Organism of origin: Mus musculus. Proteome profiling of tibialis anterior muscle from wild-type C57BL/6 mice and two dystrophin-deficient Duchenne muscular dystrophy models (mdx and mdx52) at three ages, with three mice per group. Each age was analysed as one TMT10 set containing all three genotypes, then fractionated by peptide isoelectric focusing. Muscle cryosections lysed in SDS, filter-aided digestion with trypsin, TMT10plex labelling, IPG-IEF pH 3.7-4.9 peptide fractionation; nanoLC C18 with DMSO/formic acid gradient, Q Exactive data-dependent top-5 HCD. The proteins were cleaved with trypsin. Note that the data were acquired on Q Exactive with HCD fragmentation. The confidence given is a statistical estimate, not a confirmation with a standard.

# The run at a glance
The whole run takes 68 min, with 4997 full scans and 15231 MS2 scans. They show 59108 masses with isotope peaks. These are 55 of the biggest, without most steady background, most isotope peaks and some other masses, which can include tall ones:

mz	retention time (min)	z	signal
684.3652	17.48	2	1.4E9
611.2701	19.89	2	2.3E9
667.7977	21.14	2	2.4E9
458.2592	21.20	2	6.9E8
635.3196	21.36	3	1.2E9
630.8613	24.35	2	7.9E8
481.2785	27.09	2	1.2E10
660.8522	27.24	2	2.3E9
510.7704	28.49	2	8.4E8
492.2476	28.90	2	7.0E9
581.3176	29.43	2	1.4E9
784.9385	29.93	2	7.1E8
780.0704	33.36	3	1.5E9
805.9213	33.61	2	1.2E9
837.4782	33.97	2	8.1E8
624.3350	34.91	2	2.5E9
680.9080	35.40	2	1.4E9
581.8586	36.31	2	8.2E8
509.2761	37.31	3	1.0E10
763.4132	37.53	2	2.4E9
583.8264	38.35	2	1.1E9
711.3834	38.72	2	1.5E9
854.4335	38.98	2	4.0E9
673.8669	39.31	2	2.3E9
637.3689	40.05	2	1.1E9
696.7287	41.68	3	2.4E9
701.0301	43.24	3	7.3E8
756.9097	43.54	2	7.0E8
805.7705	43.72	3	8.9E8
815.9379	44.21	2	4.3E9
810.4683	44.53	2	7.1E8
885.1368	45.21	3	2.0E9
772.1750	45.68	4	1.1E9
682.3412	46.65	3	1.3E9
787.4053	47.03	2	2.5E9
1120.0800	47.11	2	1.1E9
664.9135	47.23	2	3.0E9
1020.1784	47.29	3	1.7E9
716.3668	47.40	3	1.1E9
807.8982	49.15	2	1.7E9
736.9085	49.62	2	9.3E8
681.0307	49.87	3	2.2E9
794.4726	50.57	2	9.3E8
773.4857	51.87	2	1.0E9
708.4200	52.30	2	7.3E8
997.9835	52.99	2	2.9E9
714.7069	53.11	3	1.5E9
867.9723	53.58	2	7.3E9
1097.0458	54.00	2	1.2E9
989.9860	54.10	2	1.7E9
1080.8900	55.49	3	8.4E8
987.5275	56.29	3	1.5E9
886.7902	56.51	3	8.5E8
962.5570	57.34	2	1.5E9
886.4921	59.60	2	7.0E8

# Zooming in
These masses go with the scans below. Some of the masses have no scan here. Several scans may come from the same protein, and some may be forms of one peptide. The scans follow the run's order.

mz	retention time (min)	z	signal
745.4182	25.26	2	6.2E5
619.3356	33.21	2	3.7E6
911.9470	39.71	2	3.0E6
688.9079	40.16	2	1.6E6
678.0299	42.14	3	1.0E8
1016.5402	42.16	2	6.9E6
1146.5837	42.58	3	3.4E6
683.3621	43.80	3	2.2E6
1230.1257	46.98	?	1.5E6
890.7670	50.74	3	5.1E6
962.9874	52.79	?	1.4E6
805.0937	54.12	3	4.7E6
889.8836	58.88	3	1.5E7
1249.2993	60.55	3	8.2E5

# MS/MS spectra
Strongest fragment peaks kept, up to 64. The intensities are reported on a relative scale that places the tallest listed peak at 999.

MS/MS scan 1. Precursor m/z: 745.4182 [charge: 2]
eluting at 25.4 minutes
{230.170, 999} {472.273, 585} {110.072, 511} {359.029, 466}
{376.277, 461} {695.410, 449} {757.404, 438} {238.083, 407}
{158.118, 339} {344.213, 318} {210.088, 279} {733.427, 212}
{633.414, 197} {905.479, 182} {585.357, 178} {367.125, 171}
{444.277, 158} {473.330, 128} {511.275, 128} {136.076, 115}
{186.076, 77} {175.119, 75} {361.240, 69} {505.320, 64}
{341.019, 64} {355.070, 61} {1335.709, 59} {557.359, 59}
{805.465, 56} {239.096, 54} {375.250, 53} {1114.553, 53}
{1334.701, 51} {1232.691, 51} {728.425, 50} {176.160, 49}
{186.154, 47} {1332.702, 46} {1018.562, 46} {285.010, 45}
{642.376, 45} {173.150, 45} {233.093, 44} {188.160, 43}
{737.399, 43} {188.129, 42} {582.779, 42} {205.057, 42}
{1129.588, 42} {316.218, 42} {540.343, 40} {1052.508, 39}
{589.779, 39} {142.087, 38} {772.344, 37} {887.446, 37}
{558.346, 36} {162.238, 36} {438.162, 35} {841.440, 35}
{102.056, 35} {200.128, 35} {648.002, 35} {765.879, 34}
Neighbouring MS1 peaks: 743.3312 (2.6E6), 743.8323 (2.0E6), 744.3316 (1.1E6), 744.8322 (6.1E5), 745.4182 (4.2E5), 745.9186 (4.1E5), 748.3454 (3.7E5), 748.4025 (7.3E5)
Top candidate: [TMT6plex]-NQIGDK[Succinyl]EK[TMT6plex], very likely, 90%
Protein: Endoplasmic reticulum chaperone BiP (Hspa5, P20029)
Interpreted peaks: 102.056 [E immonium], 230.170 [whole tag], 316.218 [a(1)], 344.213 [b(1)], 376.277 [y(1)], 444.277 [a(2)], 472.273 [b(2)], 505.320 [y(2)], 557.359 [a(3)], 585.357 [b(3)], 642.376 [b(4)], 733.427 [y(3)], 757.404 [b(5)], 905.479 [y(5)], 1018.562 [y(6)], 1114.553 [b(7)], 1129.588 [y(7)-17]

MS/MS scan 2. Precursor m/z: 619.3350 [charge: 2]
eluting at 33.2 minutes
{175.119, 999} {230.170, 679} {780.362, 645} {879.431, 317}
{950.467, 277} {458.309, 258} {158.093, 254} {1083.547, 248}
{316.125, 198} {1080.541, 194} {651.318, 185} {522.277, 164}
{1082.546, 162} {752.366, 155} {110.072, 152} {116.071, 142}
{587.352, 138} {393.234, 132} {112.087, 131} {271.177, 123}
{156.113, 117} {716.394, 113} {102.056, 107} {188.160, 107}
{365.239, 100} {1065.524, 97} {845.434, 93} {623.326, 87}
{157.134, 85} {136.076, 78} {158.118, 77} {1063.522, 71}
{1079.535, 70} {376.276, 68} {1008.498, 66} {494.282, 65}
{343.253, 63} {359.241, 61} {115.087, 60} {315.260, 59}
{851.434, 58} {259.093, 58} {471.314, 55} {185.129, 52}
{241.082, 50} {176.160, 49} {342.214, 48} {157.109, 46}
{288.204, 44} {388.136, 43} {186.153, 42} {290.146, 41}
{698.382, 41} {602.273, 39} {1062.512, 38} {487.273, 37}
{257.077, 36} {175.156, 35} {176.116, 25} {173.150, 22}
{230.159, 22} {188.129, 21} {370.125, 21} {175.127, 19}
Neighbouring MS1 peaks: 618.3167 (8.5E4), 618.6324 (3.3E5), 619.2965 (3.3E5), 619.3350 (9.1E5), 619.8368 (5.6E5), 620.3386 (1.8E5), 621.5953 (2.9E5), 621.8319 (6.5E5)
Top candidate: [TMT6plex]-YEEEVALR, near certain, 99%
Protein: Keratin, type II cuticular 87 (Krt87, Q6IMF0) (or a close relative)
Interpreted peaks: 102.056 [E immonium], 112.087 [R-17 immonium], 136.076 [Y immonium], 157.109 [y(1)-18], 157.134 [int(AL-28)], 158.093 [y(1)-17], 175.119 [y(1)], 185.129 [int(AL)], 230.170 [whole tag], 241.082 [int(EE-18)], 259.093 [int(EE)], 271.177 [y(2)-17], 288.204 [y(2)], 342.214 [y(3)-17], 359.241 [y(3)], 365.239 [a(1)], 370.125 [int(EEE-18)], 388.136 [int(EEE)], 393.234 [b(1)], 458.309 [y(4)], 494.282 [a(2)], 522.277 [b(2)], 587.352 [y(5)], 623.326 [a(3)], 651.318 [b(3)], 698.382 [y(6)-18], 716.394 [y(6)], 752.366 [a(4)], 780.362 [b(4)], 845.434 [y(7)], 851.434 [a(5)], 879.431 [b(5)], 950.467 [b(6)]

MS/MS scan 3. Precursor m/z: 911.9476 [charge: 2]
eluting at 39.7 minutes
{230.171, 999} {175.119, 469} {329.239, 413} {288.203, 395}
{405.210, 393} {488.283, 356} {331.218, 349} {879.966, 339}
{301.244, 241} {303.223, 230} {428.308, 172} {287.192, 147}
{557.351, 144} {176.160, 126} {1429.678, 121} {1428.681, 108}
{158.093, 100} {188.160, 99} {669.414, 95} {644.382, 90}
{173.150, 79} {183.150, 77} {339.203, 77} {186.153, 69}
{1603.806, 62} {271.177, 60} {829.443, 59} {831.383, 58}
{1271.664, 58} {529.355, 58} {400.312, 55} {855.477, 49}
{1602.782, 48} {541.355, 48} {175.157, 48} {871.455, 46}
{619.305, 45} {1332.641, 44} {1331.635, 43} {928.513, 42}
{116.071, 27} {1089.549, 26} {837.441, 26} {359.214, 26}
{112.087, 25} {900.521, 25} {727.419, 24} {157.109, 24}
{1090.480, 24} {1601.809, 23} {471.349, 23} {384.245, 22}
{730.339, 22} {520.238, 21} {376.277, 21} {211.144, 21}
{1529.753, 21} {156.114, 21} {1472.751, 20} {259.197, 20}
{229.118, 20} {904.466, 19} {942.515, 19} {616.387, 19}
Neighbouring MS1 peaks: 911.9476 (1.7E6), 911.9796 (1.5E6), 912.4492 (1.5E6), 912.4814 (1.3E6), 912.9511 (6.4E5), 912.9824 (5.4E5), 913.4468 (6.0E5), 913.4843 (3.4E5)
Top candidate: [TMT6plex]-TPLQC[Carbamidomethyl]VM[Oxidation]EVDTER, near certain, 99%
Protein: ATP-binding cassette sub-family F member 2 (Abcf2, Q99LE6)
Interpreted peaks: 112.087 [R-17 immonium], 157.109 [y(1)-18], 158.093 [y(1)-17], 175.119 [y(1)], 230.171 [whole tag], 303.223 [a(1)], 331.218 [b(1)], 339.203 [int(PLQ)], 405.210 [y(3)], 520.238 [y(4)], 541.355 [b(3)], 619.305 [y(5)], 669.414 [b(4)], 730.339 [y(6)-18], 829.443 [b(5)], 831.383 [y(7)-64], 900.521 [a(6)], 928.513 [b(6)], 1090.480 [y(9)-64], 1331.635 [y(11)-64], 1332.641 [y(11)-64 M+1], 1428.681 [y(12)-64], 1429.678 [y(12)-64 M+1]

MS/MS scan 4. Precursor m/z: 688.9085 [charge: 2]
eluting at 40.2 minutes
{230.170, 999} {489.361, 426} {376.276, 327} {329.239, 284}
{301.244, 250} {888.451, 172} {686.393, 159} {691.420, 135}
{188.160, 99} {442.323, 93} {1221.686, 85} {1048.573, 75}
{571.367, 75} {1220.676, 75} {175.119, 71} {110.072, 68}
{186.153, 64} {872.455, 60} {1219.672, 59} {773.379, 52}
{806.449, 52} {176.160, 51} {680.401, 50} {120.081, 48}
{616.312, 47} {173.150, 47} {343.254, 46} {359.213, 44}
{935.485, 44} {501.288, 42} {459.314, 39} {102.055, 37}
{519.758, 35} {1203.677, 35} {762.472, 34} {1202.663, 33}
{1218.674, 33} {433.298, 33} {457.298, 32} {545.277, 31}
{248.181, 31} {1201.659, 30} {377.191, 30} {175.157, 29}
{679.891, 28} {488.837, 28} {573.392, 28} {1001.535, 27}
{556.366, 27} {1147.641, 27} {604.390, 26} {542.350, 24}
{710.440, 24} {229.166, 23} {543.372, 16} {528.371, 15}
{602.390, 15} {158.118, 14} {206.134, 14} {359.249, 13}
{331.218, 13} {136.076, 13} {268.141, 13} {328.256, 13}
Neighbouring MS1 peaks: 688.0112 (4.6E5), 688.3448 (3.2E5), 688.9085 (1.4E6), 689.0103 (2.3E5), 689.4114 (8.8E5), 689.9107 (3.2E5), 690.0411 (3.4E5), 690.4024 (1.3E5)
Top candidate: [TMT6plex]-VLEDSDLK[TMT6plex], near certain, 99%
Protein: Endoplasmic reticulum chaperone BiP (Hspa5, P20029)
Interpreted peaks: 102.055 [E immonium], 230.170 [whole tag], 301.244 [a(1)], 329.239 [b(1)], 359.249 [y(1)-17], 376.276 [y(1)], 442.323 [b(2)], 489.361 [y(2)], 543.372 [a(3)], 571.367 [b(3)], 604.390 [y(3)], 686.393 [b(4)], 691.420 [y(4)], 806.449 [y(5)], 888.451 [b(6)], 935.485 [y(6)], 1001.535 [b(7)], 1048.573 [y(7)]

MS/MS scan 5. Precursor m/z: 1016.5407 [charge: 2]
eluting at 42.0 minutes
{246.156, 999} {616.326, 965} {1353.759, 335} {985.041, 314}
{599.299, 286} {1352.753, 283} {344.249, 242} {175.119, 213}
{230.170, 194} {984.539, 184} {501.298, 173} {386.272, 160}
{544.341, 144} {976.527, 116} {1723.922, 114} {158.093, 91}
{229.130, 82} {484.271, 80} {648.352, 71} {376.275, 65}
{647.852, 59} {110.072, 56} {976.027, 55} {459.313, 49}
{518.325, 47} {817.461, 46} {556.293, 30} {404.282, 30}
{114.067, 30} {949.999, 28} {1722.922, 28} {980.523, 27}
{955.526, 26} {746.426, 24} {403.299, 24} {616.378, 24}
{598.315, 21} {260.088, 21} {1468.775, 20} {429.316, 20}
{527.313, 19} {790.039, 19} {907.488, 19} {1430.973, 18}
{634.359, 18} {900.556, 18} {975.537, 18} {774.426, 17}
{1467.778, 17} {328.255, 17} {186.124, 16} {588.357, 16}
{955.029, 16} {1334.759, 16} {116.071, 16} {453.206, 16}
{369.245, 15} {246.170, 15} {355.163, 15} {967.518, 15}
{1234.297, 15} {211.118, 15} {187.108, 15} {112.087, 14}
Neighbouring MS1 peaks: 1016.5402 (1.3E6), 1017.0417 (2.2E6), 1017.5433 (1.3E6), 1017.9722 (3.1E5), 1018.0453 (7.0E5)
Top candidate: [TMT6plex]-RDDPSGQM[Oxidation]LLLLSDAR, very likely, 90%
Protein: Plectin (Plec, Q9QXS1)
Interpreted peaks: 112.087 [R-17 immonium], 158.093 [y(1)-17], 175.119 [y(1)], 229.130 [y(2)-17], 230.170 [whole tag], 246.156 [y(2)], 386.272 [b(1)], 484.271 [b(2)-17], 501.298 [b(2)], 598.315 [b(3)-18], 599.299 [b(3)-17], 616.326 [b(3)], 900.556 [y(8)], 984.539 [prec-64^2+], 985.041 [prec-64^2+ M+1], 1352.753 [y(13)-64], 1353.759 [y(13)-64 M+1], 1467.778 [y(14)-64], 1468.775 [y(14)-64 M+1], 1722.922 [b(14)-64]

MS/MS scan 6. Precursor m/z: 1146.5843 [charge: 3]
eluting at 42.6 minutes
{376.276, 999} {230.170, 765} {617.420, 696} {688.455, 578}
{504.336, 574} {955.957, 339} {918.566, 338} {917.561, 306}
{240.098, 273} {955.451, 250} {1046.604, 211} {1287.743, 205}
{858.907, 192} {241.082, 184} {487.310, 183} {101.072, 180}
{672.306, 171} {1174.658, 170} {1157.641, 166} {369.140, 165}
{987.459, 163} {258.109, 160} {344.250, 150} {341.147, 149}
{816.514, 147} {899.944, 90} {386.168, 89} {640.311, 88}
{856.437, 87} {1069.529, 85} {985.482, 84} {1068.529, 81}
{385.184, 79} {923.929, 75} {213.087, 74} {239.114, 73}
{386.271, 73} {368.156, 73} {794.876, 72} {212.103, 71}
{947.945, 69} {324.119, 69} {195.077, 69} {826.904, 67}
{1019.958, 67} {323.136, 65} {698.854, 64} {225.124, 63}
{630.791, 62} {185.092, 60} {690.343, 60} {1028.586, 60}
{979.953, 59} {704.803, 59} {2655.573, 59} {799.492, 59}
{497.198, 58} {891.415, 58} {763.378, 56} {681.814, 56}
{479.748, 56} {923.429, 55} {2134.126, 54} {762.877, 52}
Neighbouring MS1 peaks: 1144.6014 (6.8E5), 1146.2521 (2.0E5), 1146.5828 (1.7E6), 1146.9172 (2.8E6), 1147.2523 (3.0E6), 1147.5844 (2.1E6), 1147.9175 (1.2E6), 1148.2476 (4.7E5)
Top candidate: [TMT6plex]-RM[Oxidation]EEEEM[Oxidation]QTVQQEQILQETQALQK[TMT6plex], very likely, 90%
Protein: a variant or close relative of Plectin (Plec, Q9QXS1)
Interpreted peaks: 101.072 [Q immonium], 230.170 [whole tag], 240.098 [int(QE-18)], 258.109 [int(QE)], 368.156 [int(QQE-18)], 376.276 [y(1)], 386.168 [int(QQE)], 386.271 [b(1)], 487.310 [y(2)-17], 504.336 [y(2)], 617.420 [y(3)], 688.455 [y(4)], 704.803 [b(9)-17^2+], 799.492 [y(5)-17], 816.514 [y(5)], 856.437 [b(5)-64], 917.561 [y(6)], 918.566 [y(6) M+1], 985.482 [b(6)-64], 1028.586 [y(7)-18], 1046.604 [y(7)], 1157.641 [y(8)-17], 1174.658 [y(8)], 1287.743 [y(9)]

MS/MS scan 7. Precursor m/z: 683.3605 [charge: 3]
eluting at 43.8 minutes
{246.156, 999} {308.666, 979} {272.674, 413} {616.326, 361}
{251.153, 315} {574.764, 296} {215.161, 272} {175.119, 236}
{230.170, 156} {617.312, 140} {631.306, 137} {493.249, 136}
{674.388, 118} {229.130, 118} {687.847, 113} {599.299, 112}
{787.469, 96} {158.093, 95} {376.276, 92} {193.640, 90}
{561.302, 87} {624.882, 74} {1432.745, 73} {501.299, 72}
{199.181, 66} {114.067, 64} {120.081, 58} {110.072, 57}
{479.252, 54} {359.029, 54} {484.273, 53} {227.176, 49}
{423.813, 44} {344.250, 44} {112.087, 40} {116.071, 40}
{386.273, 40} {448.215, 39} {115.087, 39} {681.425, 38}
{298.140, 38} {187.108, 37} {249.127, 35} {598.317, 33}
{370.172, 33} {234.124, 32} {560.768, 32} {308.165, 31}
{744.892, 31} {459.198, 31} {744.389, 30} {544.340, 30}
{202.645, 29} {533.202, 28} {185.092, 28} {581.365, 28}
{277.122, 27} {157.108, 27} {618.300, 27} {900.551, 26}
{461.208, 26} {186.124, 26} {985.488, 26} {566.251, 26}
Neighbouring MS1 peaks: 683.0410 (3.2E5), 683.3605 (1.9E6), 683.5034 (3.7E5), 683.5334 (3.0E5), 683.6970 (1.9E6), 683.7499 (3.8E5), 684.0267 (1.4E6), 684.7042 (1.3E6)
Against scan 5, the neutral mass is about 15.99 Da heavier. The peaks in common include that scan's b(1), b(2), b(3), y(1), y(2) and y(8).
Top candidate: [TMT6plex]-RDDPSGQM[Dioxidation]LLLLSDAR, very likely, 90%
Protein: Plectin (Plec, Q9QXS1)
Interpreted peaks: 112.087 [R-17 immonium], 157.108 [y(1)-18], 158.093 [y(1)-17], 175.119 [y(1)], 185.092 [int(PS)], 193.640 [b(1)^2+], 199.181 [int(LL-28)], 227.176 [int(LL)], 229.130 [y(2)-17], 230.170 [whole tag], 246.156 [y(2)], 249.127 [int(M[Dioxidation]L-28)], 251.153 [b(2)^2+], 277.122 [int(M[Dioxidation]L)], 308.666 [b(3)^2+], 370.172 [int(PSGQ)], 386.273 [b(1)], 448.215 [y(4)], 484.273 [b(2)-17], 493.249 [b(7)^2+], 501.299 [b(2)], 533.202 [int(PSGQM[Dioxidation])], 561.302 [y(5)], 566.251 [b(8)-17^2+], 574.764 [b(8)^2+], 598.317 [b(3)-18], 599.299 [b(3)-17], 616.326 [b(3)], 631.306 [b(9)^2+], 674.388 [y(6)], 687.847 [b(10)^2+], 744.389 [b(11)^2+], 744.892 [b(11)^2+ M+1], 787.469 [y(7)], 900.551 [y(8)], 985.488 [b(7)], 1432.745 [y(13)]

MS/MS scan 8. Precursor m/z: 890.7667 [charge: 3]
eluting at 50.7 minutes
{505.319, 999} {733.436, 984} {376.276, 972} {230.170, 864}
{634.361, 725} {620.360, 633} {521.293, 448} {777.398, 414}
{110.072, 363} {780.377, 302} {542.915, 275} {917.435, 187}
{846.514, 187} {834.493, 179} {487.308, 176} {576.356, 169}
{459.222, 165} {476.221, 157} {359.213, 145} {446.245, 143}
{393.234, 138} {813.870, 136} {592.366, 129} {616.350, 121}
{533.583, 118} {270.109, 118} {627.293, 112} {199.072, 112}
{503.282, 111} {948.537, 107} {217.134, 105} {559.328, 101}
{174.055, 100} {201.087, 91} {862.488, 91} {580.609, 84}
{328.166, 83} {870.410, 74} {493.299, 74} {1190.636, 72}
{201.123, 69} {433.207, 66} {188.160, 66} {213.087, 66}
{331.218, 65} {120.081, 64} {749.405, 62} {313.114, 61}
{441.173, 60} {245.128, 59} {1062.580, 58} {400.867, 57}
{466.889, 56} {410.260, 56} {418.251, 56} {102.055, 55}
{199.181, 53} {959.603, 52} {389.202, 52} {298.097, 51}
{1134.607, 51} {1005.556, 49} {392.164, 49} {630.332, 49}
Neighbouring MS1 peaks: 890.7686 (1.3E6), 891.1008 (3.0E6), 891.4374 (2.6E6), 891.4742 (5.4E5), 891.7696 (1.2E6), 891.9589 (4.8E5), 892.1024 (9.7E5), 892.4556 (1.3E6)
Top candidate: [TMT6plex]-ESIW[Dioxidation]LPFM[Oxidation]ETELHC[Carbamidomethyl]DEK[TMT6plex], very likely, 90%
Protein: Serine hydrolase RBBP9 (Rbbp9, O88851)
Interpreted peaks: 102.055 [E immonium], 110.072 [H immonium], 120.081 [F immonium], 230.170 [whole tag], 331.218 [a(1)], 359.213 [b(1)], 376.276 [y(1)], 392.164 [int(PFM[Oxidation])], 418.251 [a(2)], 446.245 [b(2)], 459.222 [y(5)^2+], 487.308 [y(2)-18], 505.319 [y(2)], 559.328 [b(3)], 749.405 [a(4)], 777.398 [b(4)], 780.377 [y(4)], 917.435 [y(5)], 1134.607 [b(7)]

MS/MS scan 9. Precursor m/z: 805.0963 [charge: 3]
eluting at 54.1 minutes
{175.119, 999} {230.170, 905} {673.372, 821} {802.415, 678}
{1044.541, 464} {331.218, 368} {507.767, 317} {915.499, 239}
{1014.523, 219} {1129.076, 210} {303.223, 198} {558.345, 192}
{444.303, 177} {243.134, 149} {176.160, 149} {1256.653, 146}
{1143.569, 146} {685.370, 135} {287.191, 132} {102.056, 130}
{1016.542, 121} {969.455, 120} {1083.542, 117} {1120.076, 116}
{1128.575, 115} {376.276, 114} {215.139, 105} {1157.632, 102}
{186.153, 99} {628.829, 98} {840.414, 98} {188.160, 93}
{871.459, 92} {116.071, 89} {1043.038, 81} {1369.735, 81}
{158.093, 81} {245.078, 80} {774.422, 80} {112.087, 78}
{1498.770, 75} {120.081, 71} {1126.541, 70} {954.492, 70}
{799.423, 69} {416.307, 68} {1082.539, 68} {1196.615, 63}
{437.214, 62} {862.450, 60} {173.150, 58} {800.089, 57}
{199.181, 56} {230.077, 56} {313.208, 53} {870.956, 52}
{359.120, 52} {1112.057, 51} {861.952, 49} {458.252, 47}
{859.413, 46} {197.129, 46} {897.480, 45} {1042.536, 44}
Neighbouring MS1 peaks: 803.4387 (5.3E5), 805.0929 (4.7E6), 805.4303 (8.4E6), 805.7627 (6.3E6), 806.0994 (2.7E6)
Top candidate: [TMT6plex]-TLNDELEIIEGM[Dioxidation]K[TMT6plex]FDR, very likely, 90%
Protein: 60 kDa heat shock protein, mitochondrial (Hspd1, P63038)
Interpreted peaks: 102.056 [E immonium], 112.087 [R-17 immonium], 120.081 [F immonium], 158.093 [y(1)-17], 175.119 [y(1)], 215.139 [int(EL-28)], 230.077 [int(ND)], 230.170 [whole tag], 243.134 [int(EL)], 245.078 [int(DE)], 303.223 [a(1)], 331.218 [b(1)], 359.120 [int(NDE)], 416.307 [a(2)], 437.214 [y(3)], 444.303 [b(2)], 507.767 [y(6)^2+], 558.345 [b(3)], 628.829 [y(8)^2+], 673.372 [b(4)], 685.370 [y(9)^2+], 774.422 [a(5)], 799.423 [prec-17^3+], 802.415 [b(5)], 861.952 [y(12)-18^2+], 862.450 [y(12)-17^2+], 870.956 [y(12)^2+], 871.459 [y(12)^2+ M+1], 897.480 [b(6)-18], 915.499 [b(6)], 1014.523 [y(6)], 1016.542 [a(7)], 1044.541 [b(7)], 1120.076 [b(15)^2+], 1126.541 [y(7)-17], 1143.569 [y(7)], 1157.632 [b(8)], 1256.653 [y(8)], 1369.735 [y(9)], 1498.770 [y(10)]

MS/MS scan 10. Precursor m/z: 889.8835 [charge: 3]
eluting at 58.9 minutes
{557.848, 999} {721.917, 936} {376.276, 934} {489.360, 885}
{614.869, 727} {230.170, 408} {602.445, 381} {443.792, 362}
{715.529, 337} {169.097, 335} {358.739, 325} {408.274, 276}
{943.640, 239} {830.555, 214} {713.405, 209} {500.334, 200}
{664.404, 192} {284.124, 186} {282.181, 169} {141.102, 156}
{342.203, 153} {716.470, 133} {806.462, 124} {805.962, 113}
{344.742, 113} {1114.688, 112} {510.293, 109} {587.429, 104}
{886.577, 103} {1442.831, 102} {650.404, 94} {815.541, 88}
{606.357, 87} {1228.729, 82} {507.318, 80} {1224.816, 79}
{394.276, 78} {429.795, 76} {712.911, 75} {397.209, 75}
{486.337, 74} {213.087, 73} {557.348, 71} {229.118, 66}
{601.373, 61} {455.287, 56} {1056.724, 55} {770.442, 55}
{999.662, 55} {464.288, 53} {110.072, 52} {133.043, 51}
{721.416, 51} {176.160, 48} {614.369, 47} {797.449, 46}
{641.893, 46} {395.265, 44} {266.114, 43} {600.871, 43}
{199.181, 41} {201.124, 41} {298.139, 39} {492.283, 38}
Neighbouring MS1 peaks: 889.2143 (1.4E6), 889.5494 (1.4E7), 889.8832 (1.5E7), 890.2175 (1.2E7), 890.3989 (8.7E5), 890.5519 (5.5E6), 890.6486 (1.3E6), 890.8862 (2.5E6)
Top candidate: [TMT6plex]-K[TMT6plex]EVALDNVDPAILDLIIK[TMT6plex] as its M+1 isotope, near certain, 99%
Protein: Kelch-like protein 41 (Klhl41, A2AUC9)
Interpreted peaks: 141.102 [int(PA-28)], 169.097 [int(PA)], 201.124 [int(EV-28)], 213.087 [int(DP)], 229.118 [int(EV)], 230.170 [whole tag], 282.181 [int(PAI)], 284.124 [int(DPA)], 342.203 [int(ILD)], 358.739 [b(2)^2+], 376.276 [y(1)], 395.265 [int(PAIL)], 397.209 [int(DPAI)], 408.274 [b(3)^2+], 443.792 [b(4)^2+], 455.287 [int(ILDL)], 489.360 [y(2)], 500.334 [b(5)^2+], 510.293 [int(PAILD)], 557.848 [b(6)^2+], 587.429 [b(1)], 602.445 [y(3)], 606.357 [b(7)-17^2+], 614.869 [b(7)^2+], 664.404 [b(8)^2+], 712.911 [b(9)-18^2+], 713.405 [b(9)-17^2+], 715.529 [y(4)], 716.470 [b(2)], 721.917 [b(9)^2+], 770.442 [b(10)^2+], 797.449 [b(11)-17^2+], 805.962 [b(11)^2+], 806.462 [b(11)^2+ M+1], 815.541 [b(3)], 830.555 [y(5)], 886.577 [b(4)], 943.640 [y(6)], 999.662 [b(5)], 1056.724 [y(7)], 1114.688 [b(6)], 1224.816 [y(9)], 1228.729 [b(7)], 1442.831 [b(9)]

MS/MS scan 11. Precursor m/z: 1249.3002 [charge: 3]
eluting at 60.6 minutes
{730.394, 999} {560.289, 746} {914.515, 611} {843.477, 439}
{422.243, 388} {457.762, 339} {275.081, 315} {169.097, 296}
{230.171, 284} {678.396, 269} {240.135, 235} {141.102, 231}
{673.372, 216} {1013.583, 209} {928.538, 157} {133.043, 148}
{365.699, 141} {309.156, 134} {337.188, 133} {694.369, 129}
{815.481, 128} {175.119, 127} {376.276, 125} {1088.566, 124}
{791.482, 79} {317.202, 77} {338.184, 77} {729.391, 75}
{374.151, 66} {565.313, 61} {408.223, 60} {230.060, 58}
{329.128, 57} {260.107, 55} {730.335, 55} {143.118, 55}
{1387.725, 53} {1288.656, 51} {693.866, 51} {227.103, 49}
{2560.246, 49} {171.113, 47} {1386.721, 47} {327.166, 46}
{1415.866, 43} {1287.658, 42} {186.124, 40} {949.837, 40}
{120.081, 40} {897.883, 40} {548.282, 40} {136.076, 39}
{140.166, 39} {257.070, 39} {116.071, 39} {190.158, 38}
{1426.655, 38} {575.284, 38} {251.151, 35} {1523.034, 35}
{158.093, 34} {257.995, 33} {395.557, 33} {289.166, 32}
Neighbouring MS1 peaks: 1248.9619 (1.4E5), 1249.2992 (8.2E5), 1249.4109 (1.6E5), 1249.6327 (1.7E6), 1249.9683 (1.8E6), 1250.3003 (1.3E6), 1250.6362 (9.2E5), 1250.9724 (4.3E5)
Top candidate: [TMT6plex]-SAGDLGIAVC[Carbamidomethyl]NVPAASVEETADSTLC[Carbamidomethyl]HILNLYR, near certain, 99%
Protein: C-terminal-binding protein 1 (Ctbp1, O88712)
Interpreted peaks: 133.043 [C(cam) immonium], 136.076 [Y immonium], 141.102 [int(PA-28)], 143.118 [int(LG-28)], 158.093 [y(1)-17], 169.097 [int(PA)], 171.113 [int(LG)], 175.119 [y(1)], 230.171 [whole tag], 240.135 [int(PAA)], 251.151 [int(HI)], 260.107 [int(VC[Carbamidomethyl])], 275.081 [int(C[Carbamidomethyl]N)], 317.202 [b(1)], 327.166 [int(PAAS)], 338.184 [y(2)], 374.151 [int(VC[Carbamidomethyl]N)], 548.282 [y(4)-17], 560.289 [b(4)], 565.313 [y(4)], 673.372 [b(5)], 678.396 [y(5)], 730.394 [b(6)], 791.482 [y(6)], 815.481 [a(7)], 843.477 [b(7)], 914.515 [b(8)], 928.538 [y(7)], 1013.583 [b(9)], 1088.566 [y(8)], 1287.658 [b(11)], 1288.656 [b(11) M+1], 1386.721 [b(12)], 1387.725 [b(12) M+1]

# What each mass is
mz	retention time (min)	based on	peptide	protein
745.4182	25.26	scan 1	[TMT6plex]-NQIGDK[Succinyl]EK[TMT6plex]	Hspa5
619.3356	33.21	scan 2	[TMT6plex]-YEEEVALR	Krt87 (or a close relative)
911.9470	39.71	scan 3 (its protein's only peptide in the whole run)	[TMT6plex]-TPLQC[Carbamidomethyl]VM[Oxidation]EVDTER	Abcf2 (rests on one peptide)
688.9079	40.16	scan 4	[TMT6plex]-VLEDSDLK[TMT6plex]	Hspa5
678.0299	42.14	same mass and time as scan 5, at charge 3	[TMT6plex]-RDDPSGQM[Oxidation]LLLLSDAR	Plec
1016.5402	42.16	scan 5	[TMT6plex]-RDDPSGQM[Oxidation]LLLLSDAR	Plec
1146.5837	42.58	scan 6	[TMT6plex]-RM[Oxidation]EEEEM[Oxidation]QTVQQEQILQETQALQK[TMT6plex]	a variant or close relative of Plec
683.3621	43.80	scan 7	[TMT6plex]-RDDPSGQM[Dioxidation]LLLLSDAR	Plec
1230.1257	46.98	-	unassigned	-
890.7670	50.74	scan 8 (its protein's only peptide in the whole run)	[TMT6plex]-ESIW[Dioxidation]LPFM[Oxidation]ETELHC[Carbamidomethyl]DEK[TMT6plex]	Rbbp9 (rests on one peptide)
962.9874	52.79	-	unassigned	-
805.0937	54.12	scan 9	[TMT6plex]-TLNDELEIIEGM[Dioxidation]K[TMT6plex]FDR	Hspd1
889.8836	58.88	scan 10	[TMT6plex]-K[TMT6plex]EVALDNVDPAILDLIIK[TMT6plex] as its M+1 isotope	Klhl41
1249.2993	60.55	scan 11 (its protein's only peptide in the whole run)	[TMT6plex]-SAGDLGIAVC[Carbamidomethyl]NVPAASVEETADSTLC[Carbamidomethyl]HILNLYR	Ctbp1 (rests on one peptide)

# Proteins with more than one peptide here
- Scans 1 and 4: 2 peptides of Endoplasmic reticulum chaperone BiP (Hspa5, P20029). These scans cover residues 346-353 and 575-582 of its 655 residues.
- Scans 5, 6 and 7: 2 peptides of Plectin (Plec, Q9QXS1) or of its close relatives.